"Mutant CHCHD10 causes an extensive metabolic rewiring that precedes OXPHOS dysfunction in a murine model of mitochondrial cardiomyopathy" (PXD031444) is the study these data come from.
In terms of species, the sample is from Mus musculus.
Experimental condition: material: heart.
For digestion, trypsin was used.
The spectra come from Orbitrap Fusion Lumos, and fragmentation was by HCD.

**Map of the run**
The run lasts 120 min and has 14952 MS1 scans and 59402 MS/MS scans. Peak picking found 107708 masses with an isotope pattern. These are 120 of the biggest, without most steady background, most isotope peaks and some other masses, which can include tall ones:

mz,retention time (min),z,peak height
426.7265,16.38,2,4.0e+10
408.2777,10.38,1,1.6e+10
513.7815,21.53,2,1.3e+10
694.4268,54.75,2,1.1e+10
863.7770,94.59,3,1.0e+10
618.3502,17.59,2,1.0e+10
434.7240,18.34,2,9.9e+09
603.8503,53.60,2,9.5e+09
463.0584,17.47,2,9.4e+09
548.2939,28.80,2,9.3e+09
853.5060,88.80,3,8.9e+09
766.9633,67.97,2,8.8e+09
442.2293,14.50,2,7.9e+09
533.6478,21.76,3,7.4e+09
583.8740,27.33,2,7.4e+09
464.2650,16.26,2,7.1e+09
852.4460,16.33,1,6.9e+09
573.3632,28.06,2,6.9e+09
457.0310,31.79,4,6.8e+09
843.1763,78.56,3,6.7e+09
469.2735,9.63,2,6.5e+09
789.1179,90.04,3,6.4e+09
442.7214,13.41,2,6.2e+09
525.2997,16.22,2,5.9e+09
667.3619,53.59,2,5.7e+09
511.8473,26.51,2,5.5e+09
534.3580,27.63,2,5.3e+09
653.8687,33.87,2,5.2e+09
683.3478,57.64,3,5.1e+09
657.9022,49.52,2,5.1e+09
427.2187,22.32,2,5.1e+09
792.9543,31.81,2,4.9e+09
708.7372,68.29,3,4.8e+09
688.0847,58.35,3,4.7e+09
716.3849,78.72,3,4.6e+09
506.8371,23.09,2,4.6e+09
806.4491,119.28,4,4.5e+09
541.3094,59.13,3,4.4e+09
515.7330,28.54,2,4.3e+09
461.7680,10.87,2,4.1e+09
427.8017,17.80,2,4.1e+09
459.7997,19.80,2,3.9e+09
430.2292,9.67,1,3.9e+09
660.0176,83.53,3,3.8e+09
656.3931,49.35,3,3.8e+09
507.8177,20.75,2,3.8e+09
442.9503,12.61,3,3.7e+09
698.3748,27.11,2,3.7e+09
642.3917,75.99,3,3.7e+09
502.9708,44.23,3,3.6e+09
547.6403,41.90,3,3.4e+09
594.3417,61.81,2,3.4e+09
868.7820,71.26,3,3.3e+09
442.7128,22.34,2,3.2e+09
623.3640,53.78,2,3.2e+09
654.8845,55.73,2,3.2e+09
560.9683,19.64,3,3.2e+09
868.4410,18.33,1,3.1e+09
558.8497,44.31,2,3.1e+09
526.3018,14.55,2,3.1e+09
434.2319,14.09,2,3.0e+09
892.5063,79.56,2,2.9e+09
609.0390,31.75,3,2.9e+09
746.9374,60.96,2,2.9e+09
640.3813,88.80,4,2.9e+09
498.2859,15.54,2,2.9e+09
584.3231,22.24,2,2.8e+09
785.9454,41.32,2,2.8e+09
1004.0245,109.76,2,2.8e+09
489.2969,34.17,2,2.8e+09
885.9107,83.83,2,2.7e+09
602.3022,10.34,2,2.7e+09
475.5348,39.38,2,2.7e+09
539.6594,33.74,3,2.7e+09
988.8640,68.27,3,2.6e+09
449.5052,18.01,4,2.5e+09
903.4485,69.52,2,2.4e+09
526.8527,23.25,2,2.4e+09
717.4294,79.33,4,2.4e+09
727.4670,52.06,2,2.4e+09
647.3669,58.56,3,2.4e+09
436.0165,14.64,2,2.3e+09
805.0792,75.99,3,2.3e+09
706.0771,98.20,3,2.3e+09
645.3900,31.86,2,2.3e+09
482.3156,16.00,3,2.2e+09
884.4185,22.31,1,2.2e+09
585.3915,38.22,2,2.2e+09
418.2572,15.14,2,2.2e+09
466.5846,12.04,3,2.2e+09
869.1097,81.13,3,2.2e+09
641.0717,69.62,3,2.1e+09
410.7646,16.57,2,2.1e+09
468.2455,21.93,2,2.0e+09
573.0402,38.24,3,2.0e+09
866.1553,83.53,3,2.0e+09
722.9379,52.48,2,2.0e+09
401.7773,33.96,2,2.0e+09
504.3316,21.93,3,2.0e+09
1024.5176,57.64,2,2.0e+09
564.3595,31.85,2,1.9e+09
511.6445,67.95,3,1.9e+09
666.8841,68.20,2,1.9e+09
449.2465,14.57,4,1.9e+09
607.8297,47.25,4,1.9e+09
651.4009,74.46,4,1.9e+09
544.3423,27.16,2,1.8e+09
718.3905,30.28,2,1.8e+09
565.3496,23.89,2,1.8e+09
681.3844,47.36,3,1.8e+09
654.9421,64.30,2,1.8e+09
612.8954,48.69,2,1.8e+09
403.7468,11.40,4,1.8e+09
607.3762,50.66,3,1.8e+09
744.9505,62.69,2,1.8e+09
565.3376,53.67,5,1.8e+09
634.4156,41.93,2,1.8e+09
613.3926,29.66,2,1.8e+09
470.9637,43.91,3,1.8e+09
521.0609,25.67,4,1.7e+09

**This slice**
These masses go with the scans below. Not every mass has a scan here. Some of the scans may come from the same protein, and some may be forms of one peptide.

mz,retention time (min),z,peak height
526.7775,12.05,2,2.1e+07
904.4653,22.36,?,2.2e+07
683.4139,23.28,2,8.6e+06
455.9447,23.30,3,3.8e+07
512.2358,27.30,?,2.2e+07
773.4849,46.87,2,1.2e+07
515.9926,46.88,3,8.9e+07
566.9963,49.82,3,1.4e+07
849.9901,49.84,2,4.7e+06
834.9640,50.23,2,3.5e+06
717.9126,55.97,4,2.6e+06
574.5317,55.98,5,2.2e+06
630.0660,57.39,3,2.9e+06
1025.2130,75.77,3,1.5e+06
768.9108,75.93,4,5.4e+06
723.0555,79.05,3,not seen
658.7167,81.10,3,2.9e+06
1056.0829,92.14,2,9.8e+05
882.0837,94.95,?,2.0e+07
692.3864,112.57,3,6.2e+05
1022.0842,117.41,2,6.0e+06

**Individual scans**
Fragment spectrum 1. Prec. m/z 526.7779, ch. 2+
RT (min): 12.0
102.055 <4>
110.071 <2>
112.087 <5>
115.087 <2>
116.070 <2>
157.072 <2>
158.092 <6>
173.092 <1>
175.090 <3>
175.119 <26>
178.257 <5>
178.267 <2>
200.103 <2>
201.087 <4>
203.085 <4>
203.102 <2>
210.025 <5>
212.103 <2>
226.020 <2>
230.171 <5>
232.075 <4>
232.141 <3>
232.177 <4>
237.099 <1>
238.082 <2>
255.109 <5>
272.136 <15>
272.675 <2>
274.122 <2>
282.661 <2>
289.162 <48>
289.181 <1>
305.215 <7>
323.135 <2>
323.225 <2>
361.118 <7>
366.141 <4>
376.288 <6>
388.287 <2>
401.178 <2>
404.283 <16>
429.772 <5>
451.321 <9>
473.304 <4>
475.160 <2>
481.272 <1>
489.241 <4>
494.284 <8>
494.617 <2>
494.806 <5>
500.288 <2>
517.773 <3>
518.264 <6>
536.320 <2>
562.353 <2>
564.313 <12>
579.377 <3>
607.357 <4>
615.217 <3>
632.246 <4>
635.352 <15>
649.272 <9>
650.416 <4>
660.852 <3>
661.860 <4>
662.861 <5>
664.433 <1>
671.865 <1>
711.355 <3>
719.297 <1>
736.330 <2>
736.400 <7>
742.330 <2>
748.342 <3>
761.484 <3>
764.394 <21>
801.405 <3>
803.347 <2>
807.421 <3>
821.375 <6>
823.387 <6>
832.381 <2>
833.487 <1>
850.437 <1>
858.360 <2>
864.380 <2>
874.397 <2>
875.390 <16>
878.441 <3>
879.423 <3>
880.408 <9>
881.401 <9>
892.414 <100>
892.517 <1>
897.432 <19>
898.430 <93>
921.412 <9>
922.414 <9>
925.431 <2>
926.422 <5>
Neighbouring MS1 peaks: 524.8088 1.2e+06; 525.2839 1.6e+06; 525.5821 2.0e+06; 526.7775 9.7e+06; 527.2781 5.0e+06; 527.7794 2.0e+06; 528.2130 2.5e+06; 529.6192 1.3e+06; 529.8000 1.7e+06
Labelled peaks: 175.119 y1; 232.141 y2; 289.162 y3; 489.241 y5; 649.272 y6; 404.283 b1; 564.313 b2; 635.352 b3; 764.394 b4; 878.441 b6; 158.092 y1-NH3; 272.136 y3-NH3; 401.178 y4-NH3; 632.246 y6-NH3; 376.288 a1; 536.320 a2; 607.357 a3; 736.400 a4; 850.437 a6; 517.773 p-H2O^2; 518.264 p-NH3^2; 361.118 int(C[+57.0215]AE); 102.055 immonium E; 112.087 immonium R-NH3; 305.215 cleaved tag
Putative peptide: [+304.2071]-VC[+57.0215]AEGGR, 99%

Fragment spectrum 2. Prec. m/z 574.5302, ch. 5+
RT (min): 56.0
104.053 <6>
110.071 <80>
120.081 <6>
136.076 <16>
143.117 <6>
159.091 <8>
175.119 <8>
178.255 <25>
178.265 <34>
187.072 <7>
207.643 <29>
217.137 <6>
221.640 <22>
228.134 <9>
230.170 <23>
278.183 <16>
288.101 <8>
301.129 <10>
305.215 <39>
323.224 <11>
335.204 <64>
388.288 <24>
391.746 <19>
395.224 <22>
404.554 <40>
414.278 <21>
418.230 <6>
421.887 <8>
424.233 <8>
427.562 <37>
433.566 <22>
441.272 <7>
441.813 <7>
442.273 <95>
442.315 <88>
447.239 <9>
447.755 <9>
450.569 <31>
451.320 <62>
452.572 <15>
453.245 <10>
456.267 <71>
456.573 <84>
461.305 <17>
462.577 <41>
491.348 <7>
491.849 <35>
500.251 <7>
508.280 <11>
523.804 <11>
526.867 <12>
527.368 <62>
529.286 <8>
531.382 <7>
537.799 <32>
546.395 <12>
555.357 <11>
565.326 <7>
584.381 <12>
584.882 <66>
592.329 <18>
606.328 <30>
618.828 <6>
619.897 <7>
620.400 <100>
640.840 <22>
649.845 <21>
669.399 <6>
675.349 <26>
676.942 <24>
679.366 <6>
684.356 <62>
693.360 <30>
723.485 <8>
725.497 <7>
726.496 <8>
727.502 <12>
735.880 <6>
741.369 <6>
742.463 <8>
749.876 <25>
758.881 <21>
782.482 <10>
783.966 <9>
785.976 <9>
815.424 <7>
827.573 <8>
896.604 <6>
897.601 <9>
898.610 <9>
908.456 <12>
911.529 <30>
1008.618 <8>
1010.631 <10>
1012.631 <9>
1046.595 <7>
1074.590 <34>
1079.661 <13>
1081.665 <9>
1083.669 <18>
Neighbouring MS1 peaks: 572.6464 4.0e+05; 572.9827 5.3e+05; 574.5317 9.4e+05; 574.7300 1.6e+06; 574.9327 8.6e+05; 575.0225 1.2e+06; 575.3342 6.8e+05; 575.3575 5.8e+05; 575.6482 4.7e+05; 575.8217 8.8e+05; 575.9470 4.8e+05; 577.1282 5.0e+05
Labelled peaks: 451.320 y1; 442.315 y2^2; 491.849 y3^2; 527.368 y4^2; 584.882 y5^2; 620.400 y6^2; 676.942 y7^2; 742.463 y8^2; 785.976 y9^2; 442.273 b1; 221.640 b1^2; 555.357 b2; 278.183 b2^2; 669.399 b3; 335.204 b3^2; 782.482 b4; 391.746 b4^2; 911.529 b5; 456.267 b5^2; 1074.590 b6; 537.799 b6^2; 606.328 b7^2; 404.554 b7^3; 649.845 b8^2; 433.566 b8^3; 693.360 b9^2; 462.577 b9^3; 758.881 b10^2; 815.424 b11^2; 908.456 b13^2; 447.755 b5-NH3^2; 529.286 b6-NH3^2; 640.840 b8-H2O^2; 684.356 b9-H2O^2; 749.876 b10-H2O^2; 414.278 a1; 1046.595 a6; 187.072 int(AD); 228.134 int(LN); 301.129 int(YH); 104.053 immonium M; 110.071 immonium H; 136.076 immonium Y; 305.215 cleaved tag
Putative peptide: [+304.2071]-HLNLEYHSSMIADAVK[+304.2071]K[+304.2071], 99%

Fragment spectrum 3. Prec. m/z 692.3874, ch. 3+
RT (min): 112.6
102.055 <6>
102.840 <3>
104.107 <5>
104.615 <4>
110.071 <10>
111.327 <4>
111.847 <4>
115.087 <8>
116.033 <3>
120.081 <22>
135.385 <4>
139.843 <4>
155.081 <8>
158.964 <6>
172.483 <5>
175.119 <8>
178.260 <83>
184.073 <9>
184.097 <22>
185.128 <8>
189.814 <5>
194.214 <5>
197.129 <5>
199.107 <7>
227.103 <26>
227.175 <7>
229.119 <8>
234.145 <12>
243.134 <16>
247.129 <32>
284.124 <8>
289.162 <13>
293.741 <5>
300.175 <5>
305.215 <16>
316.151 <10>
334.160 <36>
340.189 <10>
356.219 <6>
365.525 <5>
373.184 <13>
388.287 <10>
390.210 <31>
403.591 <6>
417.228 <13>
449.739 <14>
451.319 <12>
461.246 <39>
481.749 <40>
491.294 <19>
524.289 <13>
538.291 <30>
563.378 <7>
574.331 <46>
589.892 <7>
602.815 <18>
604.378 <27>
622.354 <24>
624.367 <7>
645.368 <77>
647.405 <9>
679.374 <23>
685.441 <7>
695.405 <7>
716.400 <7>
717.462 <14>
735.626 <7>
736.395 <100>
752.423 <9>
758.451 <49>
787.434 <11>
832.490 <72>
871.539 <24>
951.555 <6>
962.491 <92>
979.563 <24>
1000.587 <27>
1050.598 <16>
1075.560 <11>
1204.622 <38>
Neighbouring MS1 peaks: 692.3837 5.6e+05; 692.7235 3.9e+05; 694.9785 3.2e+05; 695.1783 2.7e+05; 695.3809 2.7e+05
Labelled peaks: 175.119 y1; 289.162 y3; 390.210 y4; 461.246 y5; 574.331 y6; 645.368 y7; 758.451 y8; 871.539 y9; 1000.587 y10; 622.354 b2; 679.374 b3; 736.395 b4; 962.491 b6; 1204.622 b8; 373.184 y4-NH3; 155.081 int(GP); 185.128 int(IA); 199.107 int(PE-CO); 227.103 int(PE); 227.175 int(LI); 243.134 int(EI); 284.124 int(GPE); 340.189 int(PEI); 356.219 int(IEL); 102.055 immonium E; 305.215 cleaved tag
Putative peptide: [+304.2071]-W[+31.9898]VGGPEIELIAIATGGR, 45%

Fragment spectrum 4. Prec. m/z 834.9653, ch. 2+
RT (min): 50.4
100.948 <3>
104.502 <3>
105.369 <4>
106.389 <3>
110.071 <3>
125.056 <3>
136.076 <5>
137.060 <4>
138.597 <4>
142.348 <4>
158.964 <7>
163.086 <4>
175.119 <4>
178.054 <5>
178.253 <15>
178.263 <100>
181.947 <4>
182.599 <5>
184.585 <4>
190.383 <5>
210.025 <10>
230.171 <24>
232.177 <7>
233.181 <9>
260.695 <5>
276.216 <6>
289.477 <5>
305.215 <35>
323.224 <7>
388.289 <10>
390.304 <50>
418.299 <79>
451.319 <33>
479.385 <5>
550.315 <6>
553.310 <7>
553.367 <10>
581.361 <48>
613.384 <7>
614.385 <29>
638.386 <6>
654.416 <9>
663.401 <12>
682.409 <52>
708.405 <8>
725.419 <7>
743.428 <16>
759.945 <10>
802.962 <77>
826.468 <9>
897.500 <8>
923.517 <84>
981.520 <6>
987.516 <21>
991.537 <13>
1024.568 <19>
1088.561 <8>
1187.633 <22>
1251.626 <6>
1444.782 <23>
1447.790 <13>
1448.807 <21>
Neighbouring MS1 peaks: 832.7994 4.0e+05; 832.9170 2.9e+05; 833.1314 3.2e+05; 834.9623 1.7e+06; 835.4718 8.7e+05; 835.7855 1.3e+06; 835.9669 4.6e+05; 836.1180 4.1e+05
Labelled peaks: 451.319 y1; 614.385 y2; 743.428 y3; 987.516 y5; 1088.561 y6; 1251.626 y7; 418.299 b1; 581.361 b2; 682.409 b3; 725.419 y3-H2O; 826.468 y4-CH4SO; 923.517 y5-CH4SO; 1024.568 y6-CH4SO; 1187.633 y7-CH4SO; 991.537 b6-CH4SO; 390.304 a1; 553.367 a2; 654.416 a3; 802.962 p-CH4SO^2; 136.076 immonium Y; 305.215 cleaved tag
Putative peptide: [+304.2071]-IYTPM[+15.9949]EYK[+304.2071], 99%

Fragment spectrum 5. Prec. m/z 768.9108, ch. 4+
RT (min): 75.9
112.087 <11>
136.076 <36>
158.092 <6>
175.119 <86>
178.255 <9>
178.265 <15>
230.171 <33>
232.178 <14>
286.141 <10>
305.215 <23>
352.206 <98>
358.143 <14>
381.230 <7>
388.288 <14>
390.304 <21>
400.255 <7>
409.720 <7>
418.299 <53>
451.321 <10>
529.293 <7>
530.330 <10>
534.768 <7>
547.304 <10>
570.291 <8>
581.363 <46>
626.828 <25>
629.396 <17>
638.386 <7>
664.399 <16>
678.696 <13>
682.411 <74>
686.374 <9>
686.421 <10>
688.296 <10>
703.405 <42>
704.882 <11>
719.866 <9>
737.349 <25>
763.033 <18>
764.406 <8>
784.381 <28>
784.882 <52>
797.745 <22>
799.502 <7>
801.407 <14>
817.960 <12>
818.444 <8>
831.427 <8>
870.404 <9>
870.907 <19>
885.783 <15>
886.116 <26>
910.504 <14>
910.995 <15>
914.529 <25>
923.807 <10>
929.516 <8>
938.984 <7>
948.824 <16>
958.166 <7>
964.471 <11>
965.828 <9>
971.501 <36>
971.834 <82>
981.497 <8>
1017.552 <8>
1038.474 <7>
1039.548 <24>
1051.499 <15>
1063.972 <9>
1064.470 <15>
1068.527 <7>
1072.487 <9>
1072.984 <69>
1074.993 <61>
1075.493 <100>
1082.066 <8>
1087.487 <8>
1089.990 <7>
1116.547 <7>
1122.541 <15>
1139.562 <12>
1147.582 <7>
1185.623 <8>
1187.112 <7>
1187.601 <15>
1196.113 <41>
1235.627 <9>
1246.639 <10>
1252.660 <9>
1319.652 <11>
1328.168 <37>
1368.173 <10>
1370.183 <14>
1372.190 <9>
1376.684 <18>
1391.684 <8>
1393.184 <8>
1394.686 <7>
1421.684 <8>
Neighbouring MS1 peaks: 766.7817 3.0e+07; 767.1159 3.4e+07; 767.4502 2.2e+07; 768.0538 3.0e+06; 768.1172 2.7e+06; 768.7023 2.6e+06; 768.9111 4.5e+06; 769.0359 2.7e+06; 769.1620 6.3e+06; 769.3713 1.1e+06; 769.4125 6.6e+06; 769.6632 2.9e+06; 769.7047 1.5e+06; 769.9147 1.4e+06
Against scan 4, this peptide measures about 1403.70 Da heavier. Recurring here: scan 4's b1, b2 and b3.
Labelled peaks: 175.119 y1; 703.405 y5; 352.206 y5^2; 409.720 y6^2; 981.497 y7; 1068.527 y8; 534.768 y8^2; 1139.562 y9; 570.291 y9^2; 1252.660 y10; 626.828 y10^2; 719.866 y12^2; 1017.552 y14^2; 678.696 y14^3; 1082.066 y15^2; 1147.582 y16^2; 1196.113 y17^2; 797.745 y17^3; 1246.639 y18^2; 831.427 y18^3; 1328.168 y19^2; 885.783 y19^3; 418.299 b1; 581.363 b2; 682.411 b3; 910.504 b5; 1039.548 b6; 817.960 b8^2; 910.995 b10^2; 1185.623 b15^2; 158.092 y1-NH3; 686.374 y5-NH3; 801.407 y6-NH3; 964.471 y7-NH3; 1051.499 y8-NH3; 1122.541 y9-NH3; 1235.627 y10-NH3; 1421.684 y12-NH3; 1187.112 y17-H2O^2; 1187.601 y17-NH3^2; 1319.652 y19-NH3^2; 664.399 b3-H2O; 390.304 a1; 764.406 p-H2O^4; 358.143 int(PME); 529.293 int(MQLR); 112.087 immonium R-NH3; 136.076 immonium Y; 305.215 cleaved tag; 886.116 y19^3 iso1
Putative peptide: [+304.2071]-IYTPMEYK[+304.2071]GELASYDMQLRR, 99%

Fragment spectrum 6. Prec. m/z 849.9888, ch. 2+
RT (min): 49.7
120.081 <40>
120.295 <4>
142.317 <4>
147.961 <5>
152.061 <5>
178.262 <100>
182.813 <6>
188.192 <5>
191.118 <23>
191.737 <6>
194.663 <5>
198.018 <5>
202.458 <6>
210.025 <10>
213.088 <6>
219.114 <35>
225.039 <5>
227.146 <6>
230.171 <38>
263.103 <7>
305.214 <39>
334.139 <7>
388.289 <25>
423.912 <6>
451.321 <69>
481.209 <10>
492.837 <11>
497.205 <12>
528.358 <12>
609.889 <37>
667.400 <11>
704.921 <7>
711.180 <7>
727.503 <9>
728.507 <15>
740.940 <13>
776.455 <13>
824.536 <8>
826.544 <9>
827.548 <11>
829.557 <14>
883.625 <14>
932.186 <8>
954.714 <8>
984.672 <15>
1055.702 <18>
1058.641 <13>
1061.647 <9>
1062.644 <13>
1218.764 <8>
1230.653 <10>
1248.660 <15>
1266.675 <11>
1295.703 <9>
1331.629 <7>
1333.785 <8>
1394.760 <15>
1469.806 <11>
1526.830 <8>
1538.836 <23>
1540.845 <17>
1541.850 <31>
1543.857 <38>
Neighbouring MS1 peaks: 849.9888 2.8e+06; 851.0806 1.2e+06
Labelled peaks: 451.321 y1; 883.625 y2; 984.672 y3; 1055.702 y4; 528.358 y4^2; 1218.764 y5; 609.889 y5^2; 1333.785 y6; 667.400 y6^2; 740.940 y7^2; 776.455 y8^2; 219.114 b2; 481.209 b4; 1248.660 b8; 1230.653 b8-H2O; 191.118 a2; 334.139 int(AFD); 497.205 int(AFDY); 120.081 immonium F; 305.214 cleaved tag
Putative peptide: FAFDYATK[+304.2071]K[+304.2071], 99%

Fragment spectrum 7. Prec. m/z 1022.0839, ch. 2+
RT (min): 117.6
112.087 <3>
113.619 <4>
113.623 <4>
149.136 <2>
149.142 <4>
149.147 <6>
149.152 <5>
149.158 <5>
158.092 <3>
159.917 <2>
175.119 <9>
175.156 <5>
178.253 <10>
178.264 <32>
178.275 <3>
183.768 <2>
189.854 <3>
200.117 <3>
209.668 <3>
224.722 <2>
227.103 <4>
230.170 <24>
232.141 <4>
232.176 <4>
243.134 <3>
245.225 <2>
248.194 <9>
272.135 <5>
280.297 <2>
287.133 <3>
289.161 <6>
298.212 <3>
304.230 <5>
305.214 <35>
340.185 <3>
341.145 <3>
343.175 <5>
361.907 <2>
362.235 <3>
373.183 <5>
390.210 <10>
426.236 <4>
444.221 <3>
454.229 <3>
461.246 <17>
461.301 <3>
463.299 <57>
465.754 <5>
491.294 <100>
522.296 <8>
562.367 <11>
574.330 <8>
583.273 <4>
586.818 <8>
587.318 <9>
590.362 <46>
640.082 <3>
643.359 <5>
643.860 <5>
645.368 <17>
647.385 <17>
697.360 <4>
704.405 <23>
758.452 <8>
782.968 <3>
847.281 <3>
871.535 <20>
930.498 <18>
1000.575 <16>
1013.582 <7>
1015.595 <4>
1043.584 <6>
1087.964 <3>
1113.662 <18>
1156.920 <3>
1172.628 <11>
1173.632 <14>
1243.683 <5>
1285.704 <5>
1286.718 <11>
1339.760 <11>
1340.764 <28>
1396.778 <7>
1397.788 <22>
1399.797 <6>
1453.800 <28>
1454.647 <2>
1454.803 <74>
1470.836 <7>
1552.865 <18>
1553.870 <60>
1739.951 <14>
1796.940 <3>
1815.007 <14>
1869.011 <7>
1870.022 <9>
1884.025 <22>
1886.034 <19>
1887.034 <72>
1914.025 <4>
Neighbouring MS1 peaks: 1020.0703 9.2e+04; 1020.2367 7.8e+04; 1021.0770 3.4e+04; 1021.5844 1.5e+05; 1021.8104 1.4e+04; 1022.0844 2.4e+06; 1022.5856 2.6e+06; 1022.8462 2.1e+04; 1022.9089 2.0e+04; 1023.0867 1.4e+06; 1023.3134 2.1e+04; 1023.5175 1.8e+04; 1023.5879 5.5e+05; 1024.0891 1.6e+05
Labelled peaks: 175.119 y1; 232.141 y2; 289.161 y3; 390.210 y4; 461.246 y5; 574.330 y6; 645.368 y7; 758.452 y8; 871.535 y9; 1000.575 y10; 1113.662 y11; 1339.760 y13; 1396.778 y14; 1453.800 y15; 1552.865 y16; 491.294 b1; 590.362 b2; 647.385 b3; 704.405 b4; 930.498 b6; 1043.584 b7; 1172.628 b8; 1285.704 b9; 158.092 y1-NH3; 272.135 y3-NH3; 373.183 y4-NH3; 444.221 y5-NH3; 463.299 a1; 562.367 a2; 1015.595 a7; 227.103 int(PE); 243.134 int(EI); 287.133 int(ATGG); 298.212 int(LIA); 340.185 int(PEI); 341.145 int(GGPE); 112.087 immonium R-NH3; 305.214 cleaved tag; 1173.632 b8 iso1
Putative peptide: [+304.2071]-WVGGPEIELIAIATGGR, 99%

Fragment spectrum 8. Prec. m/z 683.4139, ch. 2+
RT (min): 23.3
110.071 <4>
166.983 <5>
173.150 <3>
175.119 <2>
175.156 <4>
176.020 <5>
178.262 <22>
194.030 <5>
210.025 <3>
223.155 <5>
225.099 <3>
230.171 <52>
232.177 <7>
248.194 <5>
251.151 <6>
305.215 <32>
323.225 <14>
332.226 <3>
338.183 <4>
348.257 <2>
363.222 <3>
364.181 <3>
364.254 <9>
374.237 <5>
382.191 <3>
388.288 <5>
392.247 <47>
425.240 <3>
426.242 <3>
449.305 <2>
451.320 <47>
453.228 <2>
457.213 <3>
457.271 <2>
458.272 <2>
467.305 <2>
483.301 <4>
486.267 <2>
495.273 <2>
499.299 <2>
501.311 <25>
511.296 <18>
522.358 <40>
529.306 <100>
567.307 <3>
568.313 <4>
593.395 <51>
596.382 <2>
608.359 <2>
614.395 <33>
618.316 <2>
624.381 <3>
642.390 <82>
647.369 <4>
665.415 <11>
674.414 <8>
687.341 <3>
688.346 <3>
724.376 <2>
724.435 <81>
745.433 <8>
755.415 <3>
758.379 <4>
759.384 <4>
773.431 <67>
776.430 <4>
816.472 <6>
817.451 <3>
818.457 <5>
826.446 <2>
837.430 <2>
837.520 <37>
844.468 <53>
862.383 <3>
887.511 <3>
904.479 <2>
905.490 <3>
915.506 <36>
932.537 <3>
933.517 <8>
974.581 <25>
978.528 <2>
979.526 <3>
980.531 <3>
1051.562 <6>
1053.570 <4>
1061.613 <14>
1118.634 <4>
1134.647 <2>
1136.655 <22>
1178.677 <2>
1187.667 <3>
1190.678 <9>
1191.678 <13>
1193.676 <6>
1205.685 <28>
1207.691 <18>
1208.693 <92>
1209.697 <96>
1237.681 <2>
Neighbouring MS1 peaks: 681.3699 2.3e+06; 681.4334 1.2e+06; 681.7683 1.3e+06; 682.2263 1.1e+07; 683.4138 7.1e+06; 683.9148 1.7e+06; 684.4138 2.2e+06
Labelled peaks: 451.320 y1; 522.358 y2; 593.395 y3; 724.435 y4; 837.520 y5; 974.581 y6; 392.247 b1; 529.306 b2; 642.390 b3; 773.431 b4; 844.468 b5; 915.506 b6; 511.296 b2-H2O; 624.381 b3-H2O; 755.415 b4-H2O; 364.254 a1; 501.311 a2; 614.395 a3; 745.433 a4; 816.472 a5; 887.511 a6; 674.414 p-H2O^2; 223.155 int(HI-CO); 251.151 int(HI); 382.191 int(HIM); 453.228 int(HIMA); 110.071 immonium H; 305.215 cleaved tag
Putative peptide: [+304.2071]-SHIMAAK[+304.2071], 99%

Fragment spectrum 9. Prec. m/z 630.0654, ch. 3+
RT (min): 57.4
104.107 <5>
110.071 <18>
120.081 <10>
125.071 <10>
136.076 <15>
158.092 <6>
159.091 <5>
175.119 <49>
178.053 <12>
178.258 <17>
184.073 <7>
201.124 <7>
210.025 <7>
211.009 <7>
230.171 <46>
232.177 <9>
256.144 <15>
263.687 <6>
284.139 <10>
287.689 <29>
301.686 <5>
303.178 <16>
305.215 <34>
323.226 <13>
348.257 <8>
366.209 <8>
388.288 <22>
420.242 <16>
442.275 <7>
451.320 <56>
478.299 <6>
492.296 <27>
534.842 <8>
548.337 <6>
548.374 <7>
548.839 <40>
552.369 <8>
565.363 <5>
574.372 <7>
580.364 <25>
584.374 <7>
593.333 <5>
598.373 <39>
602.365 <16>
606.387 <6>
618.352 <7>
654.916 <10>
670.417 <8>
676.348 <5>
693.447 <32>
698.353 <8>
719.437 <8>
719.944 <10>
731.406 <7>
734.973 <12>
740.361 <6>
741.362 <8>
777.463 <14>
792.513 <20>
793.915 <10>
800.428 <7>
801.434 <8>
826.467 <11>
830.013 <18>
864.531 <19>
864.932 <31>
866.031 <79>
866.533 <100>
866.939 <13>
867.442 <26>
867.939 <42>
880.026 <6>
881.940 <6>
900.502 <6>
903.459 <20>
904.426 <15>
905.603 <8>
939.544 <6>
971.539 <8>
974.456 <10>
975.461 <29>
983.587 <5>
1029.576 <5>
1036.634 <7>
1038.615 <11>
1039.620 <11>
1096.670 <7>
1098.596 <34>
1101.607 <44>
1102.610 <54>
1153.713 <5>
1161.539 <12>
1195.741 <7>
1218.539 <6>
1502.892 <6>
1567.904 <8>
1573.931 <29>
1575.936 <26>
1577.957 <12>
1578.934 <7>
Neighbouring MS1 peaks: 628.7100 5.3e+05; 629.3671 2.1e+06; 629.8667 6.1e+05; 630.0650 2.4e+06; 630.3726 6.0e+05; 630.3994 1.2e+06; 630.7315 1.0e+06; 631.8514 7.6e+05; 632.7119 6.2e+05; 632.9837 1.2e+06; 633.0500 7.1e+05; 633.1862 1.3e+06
Labelled peaks: 451.320 y1; 580.364 y2; 693.447 y3; 792.513 y4; 905.603 y5; 1036.634 y6; 734.973 y7^2; 420.242 b1; 983.587 b3; 492.296 b3^2; 1096.670 b4; 548.839 b4^2; 1195.741 b5; 598.373 b5^2; 654.916 b6^2; 719.437 b7^2; 305.215 cleaved tag; 719.944 b7^2 iso1
Putative peptide: [+304.2071]-DK[+304.2071]MLVIEK[+304.2071], 99%

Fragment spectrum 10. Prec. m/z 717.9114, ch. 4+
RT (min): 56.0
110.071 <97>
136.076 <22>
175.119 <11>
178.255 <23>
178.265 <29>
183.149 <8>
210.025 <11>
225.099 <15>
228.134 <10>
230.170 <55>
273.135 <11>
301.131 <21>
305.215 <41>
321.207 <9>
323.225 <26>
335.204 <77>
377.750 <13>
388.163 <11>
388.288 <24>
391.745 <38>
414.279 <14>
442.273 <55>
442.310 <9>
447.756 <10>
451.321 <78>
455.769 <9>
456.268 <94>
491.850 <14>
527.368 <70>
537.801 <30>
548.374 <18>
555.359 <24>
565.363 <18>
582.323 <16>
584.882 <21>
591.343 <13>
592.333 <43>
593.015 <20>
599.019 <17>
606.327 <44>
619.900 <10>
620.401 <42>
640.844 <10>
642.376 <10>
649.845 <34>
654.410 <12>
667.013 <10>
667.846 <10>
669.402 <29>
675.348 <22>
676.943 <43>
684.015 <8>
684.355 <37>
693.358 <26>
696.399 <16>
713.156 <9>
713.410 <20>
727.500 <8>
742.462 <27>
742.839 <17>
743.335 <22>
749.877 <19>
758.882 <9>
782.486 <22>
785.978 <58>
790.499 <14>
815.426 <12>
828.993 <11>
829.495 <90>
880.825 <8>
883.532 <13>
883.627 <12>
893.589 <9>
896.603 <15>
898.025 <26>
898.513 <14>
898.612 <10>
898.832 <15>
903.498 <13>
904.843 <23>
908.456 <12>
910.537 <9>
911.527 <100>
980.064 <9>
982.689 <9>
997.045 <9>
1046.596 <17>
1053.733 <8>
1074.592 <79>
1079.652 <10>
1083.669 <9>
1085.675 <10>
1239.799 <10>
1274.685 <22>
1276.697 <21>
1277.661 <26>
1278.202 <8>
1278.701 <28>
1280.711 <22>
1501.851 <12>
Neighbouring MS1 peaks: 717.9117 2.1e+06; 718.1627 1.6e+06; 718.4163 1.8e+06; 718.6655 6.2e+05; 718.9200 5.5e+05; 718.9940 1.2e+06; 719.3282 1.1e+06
The same neutral mass as scan 2, at another charge and at about the same time. Recurring here: that scan's y1, y3^2, y4^2, y5^2, y6^2, y7^2, y8^2 and y9^2.
Labelled peaks: 451.321 y1; 883.627 y2; 982.689 y3; 491.850 y3^2; 1053.733 y4; 527.368 y4^2; 584.882 y5^2; 1239.799 y6; 620.401 y6^2; 676.943 y7^2; 742.462 y8^2; 785.978 y9^2; 829.495 y10^2; 898.025 y11^2; 599.019 y11^3; 442.273 b1; 555.359 b2; 669.402 b3; 335.204 b3^2; 782.486 b4; 391.745 b4^2; 911.527 b5; 456.268 b5^2; 1074.592 b6; 537.801 b6^2; 606.327 b7^2; 649.845 b8^2; 693.358 b9^2; 758.882 b10^2; 815.426 b11^2; 908.456 b13^2; 447.756 b5-NH3^2; 640.844 b8-H2O^2; 684.355 b9-H2O^2; 749.877 b10-H2O^2; 414.279 a1; 883.532 a5; 1046.596 a6; 713.410 p-H2O^4; 225.099 int(HS); 228.134 int(LN); 273.135 int(YH-CO); 301.131 int(YH); 388.163 int(YHS); 110.071 immonium H; 136.076 immonium Y; 305.215 cleaved tag
Putative peptide: [+304.2071]-HLNLEYHSSMIADAVK[+304.2071]K[+304.2071], 99%

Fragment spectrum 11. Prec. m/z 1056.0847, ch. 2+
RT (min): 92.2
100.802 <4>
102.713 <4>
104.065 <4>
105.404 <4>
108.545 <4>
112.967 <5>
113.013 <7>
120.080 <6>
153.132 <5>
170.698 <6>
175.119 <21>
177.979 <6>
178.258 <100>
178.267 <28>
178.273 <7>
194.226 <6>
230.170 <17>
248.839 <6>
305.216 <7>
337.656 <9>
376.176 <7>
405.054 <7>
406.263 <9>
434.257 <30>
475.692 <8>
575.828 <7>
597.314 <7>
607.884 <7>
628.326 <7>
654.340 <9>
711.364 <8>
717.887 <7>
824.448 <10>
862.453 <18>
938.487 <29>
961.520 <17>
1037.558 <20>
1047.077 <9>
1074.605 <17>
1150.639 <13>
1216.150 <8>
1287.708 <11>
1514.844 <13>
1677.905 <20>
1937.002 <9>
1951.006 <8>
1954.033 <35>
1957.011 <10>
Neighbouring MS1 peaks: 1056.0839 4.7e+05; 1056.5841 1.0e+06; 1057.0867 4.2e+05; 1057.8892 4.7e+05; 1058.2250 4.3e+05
Labelled peaks: 175.119 y1; 862.453 y8; 961.520 y9; 1074.605 y10; 1287.708 y12; 1514.844 y15; 1677.905 y16; 434.257 b1; 597.314 b2; 654.340 b3; 711.364 b4; 824.448 b5; 938.487 b6; 1037.558 b7; 1150.639 b8; 406.263 a1; 1047.077 p-H2O^2; 120.080 immonium F; 305.216 cleaved tag
Putative peptide: [+304.2071]-EYGGLNVLVNNAGIAFR, 99%

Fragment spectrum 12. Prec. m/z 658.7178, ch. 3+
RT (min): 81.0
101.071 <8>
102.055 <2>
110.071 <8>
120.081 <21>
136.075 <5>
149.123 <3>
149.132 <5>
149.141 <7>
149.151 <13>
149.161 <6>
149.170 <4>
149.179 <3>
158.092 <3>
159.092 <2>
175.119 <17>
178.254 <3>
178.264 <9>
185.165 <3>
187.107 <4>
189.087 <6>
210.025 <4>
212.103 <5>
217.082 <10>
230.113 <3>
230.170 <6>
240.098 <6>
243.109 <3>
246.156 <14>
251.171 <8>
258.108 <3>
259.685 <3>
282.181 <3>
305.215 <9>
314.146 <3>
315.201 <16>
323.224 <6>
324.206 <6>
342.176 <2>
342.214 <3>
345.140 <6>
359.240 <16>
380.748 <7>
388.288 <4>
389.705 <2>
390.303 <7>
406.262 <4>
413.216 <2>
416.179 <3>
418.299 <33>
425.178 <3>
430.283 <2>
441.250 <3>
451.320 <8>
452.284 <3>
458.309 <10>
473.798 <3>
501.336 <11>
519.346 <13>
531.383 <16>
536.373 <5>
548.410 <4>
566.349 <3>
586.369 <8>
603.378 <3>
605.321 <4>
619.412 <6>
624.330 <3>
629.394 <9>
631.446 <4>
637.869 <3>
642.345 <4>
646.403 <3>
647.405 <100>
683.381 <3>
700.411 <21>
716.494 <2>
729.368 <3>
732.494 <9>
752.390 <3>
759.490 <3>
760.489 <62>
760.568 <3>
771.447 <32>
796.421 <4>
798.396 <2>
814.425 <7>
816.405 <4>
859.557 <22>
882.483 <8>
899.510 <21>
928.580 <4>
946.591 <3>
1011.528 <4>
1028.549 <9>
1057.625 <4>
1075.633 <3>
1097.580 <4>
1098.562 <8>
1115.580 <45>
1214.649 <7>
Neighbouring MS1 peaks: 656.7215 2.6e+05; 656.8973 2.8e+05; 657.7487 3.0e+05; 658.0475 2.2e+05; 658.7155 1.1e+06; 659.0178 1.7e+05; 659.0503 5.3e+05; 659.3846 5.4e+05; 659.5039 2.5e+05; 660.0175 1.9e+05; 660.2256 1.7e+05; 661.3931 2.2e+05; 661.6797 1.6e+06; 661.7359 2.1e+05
Labelled peaks: 175.119 y1; 246.156 y2; 359.240 y3; 458.309 y4; 586.369 y5; 700.411 y6; 771.447 y7; 899.510 y8; 1028.549 y9; 1115.580 y10; 1214.649 y11; 418.299 b1; 519.346 b2; 647.405 b3; 760.489 b4; 859.557 b5; 946.591 b6; 1075.633 b7; 158.092 y1-NH3; 342.214 y3-NH3; 683.381 y6-NH3; 882.483 y8-NH3; 1011.528 y9-NH3; 1097.580 y10-H2O; 1098.562 y10-NH3; 501.336 b2-H2O; 629.394 b3-H2O; 928.580 b6-H2O; 1057.625 b7-H2O; 390.303 a1; 619.412 a3; 732.494 a4; 187.107 int(VS); 189.087 int(SE-CO); 212.103 int(TQ-H2O); 217.082 int(SE); 230.113 int(TQ); 240.098 int(EQ-H2O); 243.109 int(NQ); 258.108 int(EQ); 314.146 int(QAN); 342.176 int(NQV); 345.140 int(SEQ); 413.216 int(ANQV); 416.179 int(SEQA); 101.071 immonium Q; 102.055 immonium E; 305.215 cleaved tag
Putative peptide: [+304.2071]-ITQLVSEQANQVLAR, 99%

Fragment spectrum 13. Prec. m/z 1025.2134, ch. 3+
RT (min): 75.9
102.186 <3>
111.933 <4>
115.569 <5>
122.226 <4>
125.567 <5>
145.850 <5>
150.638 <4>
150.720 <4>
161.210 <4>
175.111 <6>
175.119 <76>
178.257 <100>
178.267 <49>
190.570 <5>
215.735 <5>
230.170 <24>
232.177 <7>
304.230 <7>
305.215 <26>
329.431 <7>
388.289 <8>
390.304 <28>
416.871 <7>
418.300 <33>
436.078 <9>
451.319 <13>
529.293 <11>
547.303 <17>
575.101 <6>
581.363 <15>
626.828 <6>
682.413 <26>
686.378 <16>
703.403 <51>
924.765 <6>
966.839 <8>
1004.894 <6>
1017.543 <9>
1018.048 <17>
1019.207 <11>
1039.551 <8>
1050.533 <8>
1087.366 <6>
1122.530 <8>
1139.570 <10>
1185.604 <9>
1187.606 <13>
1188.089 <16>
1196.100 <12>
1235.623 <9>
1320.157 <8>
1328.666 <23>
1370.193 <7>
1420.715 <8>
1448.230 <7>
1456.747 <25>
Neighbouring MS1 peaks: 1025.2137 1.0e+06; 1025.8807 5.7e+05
Labelled peaks: 175.119 y1; 703.403 y5; 1139.570 y9; 626.828 y10^2; 1017.543 y14^2; 1196.100 y17^2; 418.300 b1; 581.363 b2; 682.413 b3; 1039.551 b6; 1185.604 b15^2; 686.378 y5-NH3; 1050.533 y8-H2O; 1122.530 y9-NH3; 1235.623 y10-NH3; 1420.715 y12-H2O; 1187.606 y17-NH3^2; 390.304 a1; 1019.207 p-NH3^3; 529.293 int(MQLR); 305.215 cleaved tag; 1018.048 y14^2 iso1
Putative peptide: [+304.2071]-IYTPMEYK[+304.2071]GELASYDMQLRR picked at isotope +1, 90%

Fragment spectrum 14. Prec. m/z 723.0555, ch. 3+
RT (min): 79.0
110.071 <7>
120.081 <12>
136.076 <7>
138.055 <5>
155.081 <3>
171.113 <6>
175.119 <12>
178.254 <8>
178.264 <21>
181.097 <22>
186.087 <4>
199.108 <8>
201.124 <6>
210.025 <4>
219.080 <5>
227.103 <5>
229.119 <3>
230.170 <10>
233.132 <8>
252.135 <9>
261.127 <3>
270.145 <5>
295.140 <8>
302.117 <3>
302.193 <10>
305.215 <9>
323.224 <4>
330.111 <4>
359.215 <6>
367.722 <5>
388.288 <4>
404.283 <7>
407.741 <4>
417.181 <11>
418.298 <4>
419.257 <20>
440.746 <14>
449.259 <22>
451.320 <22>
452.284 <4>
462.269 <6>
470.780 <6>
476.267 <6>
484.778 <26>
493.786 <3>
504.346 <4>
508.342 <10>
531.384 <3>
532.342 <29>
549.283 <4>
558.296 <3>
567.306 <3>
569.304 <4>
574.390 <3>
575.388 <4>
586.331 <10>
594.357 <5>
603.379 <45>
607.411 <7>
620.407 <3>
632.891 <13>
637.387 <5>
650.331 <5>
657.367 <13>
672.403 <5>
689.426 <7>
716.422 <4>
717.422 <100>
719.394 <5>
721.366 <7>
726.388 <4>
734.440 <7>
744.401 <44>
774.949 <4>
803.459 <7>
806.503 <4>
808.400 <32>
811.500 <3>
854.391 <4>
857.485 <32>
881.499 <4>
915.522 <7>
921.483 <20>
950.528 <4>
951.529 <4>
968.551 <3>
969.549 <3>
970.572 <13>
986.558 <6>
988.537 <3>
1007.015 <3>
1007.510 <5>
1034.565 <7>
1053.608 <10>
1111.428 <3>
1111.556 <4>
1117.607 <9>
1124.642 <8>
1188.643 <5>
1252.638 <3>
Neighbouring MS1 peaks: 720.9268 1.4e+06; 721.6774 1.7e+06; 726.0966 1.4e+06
Labelled peaks: 175.119 y1; 549.283 y4; 650.331 y5; 721.366 y6; 808.400 y7; 921.483 y8; 1034.565 y9; 1252.638 y11; 419.257 b1; 532.342 b2; 603.379 b3; 717.422 b4; 915.522 b6; 986.558 b7; 586.331 y5-CH4SO; 657.367 y6-CH4SO; 744.401 y7-CH4SO; 857.485 y8-CH4SO; 970.572 y9-CH4SO; 1117.607 y10-CH4SO; 1188.643 y11-CH4SO; 968.551 b7-H2O; 504.346 a2; 575.388 a3; 689.426 a4; 252.135 int(PTA-H2O); 270.145 int(PTA); 417.181 int(PTAM[+15.9949]); 305.215 cleaved tag; 969.549 b7-H2O iso1
Putative peptide: [+304.2071]-NIANPTAM[+15.9949]LLSATNM[+15.9949]LR, 99%
Likely interfering peptide: [+304.2071]-VGINDFC[+57.0215]PM[+15.9949]GFGVK[+304.2071]/3 at m/z 722.39, with 451.320 y1; 574.390 b3; 607.411 y3; 803.459 b5; 811.500 y5; 950.528 b6

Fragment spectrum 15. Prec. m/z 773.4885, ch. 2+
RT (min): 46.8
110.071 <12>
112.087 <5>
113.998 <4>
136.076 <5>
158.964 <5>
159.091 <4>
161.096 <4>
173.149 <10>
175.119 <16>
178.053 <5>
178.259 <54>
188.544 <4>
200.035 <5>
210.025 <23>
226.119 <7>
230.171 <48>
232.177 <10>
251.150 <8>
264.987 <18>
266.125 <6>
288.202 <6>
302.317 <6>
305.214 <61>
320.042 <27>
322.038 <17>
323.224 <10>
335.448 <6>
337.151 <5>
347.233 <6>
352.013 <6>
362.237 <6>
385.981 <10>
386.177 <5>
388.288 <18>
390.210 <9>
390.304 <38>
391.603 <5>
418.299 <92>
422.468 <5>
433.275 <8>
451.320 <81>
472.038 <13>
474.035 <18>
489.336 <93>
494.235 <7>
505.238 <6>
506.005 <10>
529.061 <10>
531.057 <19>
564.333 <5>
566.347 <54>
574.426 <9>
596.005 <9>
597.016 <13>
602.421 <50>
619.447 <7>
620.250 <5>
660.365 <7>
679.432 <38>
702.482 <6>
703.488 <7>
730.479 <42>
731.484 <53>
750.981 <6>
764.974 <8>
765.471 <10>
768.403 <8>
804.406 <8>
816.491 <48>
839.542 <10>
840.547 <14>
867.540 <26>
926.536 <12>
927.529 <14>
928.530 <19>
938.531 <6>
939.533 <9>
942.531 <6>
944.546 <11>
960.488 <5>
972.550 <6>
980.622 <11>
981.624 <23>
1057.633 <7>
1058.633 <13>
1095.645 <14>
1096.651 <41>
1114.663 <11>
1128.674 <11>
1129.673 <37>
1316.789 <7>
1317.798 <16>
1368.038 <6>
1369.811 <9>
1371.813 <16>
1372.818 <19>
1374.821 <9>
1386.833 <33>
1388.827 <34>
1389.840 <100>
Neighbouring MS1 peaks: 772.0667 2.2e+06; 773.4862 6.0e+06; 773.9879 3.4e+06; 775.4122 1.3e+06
Labelled peaks: 451.320 y1; 566.347 y2; 679.432 y3; 816.491 y4; 944.546 y5; 1057.633 y6; 1128.674 y7; 418.299 b1; 489.336 b2; 602.421 b3; 730.479 b4; 867.540 b5; 980.622 b6; 1095.645 b7; 926.536 y5-H2O; 927.529 y5-NH3; 390.304 a1; 574.426 a3; 702.482 a4; 839.542 a5; 764.974 p-NH3^2; 494.235 int(QHLD); 110.071 immonium H; 305.214 cleaved tag; 765.471 p-NH3^2 iso1
Putative peptide: [+304.2071]-IAIQHLDK[+304.2071], 99%

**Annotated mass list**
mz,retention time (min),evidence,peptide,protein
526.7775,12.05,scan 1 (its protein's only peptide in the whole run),[+304.2071]-VC[+57.0215]AEGGR,Pcyt1a (rests on one peptide)
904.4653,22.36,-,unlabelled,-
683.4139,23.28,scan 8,[+304.2071]-SHIMAAK[+304.2071],Cct5
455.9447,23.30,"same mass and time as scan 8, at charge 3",[+304.2071]-SHIMAAK[+304.2071],Cct5
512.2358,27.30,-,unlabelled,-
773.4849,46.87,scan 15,[+304.2071]-IAIQHLDK[+304.2071],Cct5
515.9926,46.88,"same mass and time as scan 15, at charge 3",[+304.2071]-IAIQHLDK[+304.2071],Cct5
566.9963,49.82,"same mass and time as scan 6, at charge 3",FAFDYATK[+304.2071]K[+304.2071],Idh3b
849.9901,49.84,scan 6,FAFDYATK[+304.2071]K[+304.2071],Idh3b
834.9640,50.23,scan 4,[+304.2071]-IYTPM[+15.9949]EYK[+304.2071],Idh3b
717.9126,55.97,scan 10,[+304.2071]-HLNLEYHSSMIADAVK[+304.2071]K[+304.2071],Idh3b
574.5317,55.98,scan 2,[+304.2071]-HLNLEYHSSMIADAVK[+304.2071]K[+304.2071],Idh3b
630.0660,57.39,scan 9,[+304.2071]-DK[+304.2071]MLVIEK[+304.2071],Cct5
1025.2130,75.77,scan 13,[+304.2071]-IYTPMEYK[+304.2071]GELASYDMQLRR picked at isotope +1,Idh3b
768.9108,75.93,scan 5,[+304.2071]-IYTPMEYK[+304.2071]GELASYDMQLRR,Idh3b
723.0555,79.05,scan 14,[+304.2071]-NIANPTAM[+15.9949]LLSATNM[+15.9949]LR,Idh3b
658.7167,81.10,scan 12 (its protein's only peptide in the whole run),[+304.2071]-ITQLVSEQANQVLAR,Kif21a (rests on one peptide)
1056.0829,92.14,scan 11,[+304.2071]-EYGGLNVLVNNAGIAFR,Cbr3
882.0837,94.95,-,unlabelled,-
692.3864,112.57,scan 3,[+304.2071]-W[+31.9898]VGGPEIELIAIATGGR (only a guess),"Cct5, if the peptide is right"
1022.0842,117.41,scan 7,[+304.2071]-WVGGPEIELIAIATGGR,Cct5

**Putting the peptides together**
- Scans 2, 4, 5, 6, 10, 13 and 14: 5 peptides of Isocitrate dehydrogenase [NAD] subunit, mitochondrial (Idh3b, Q91VA7). These scans cover residues 114-133, 199-207 and 317-350 of its 384 residues.
- Scans 7, 8, 9 and 15: 4 peptides of T-complex protein 1 subunit epsilon (Cct5, P80316). These scans cover residues 36-42, 143-150, 324-340 and 369-376 of its 541 residues. Scan 3 may belong here too.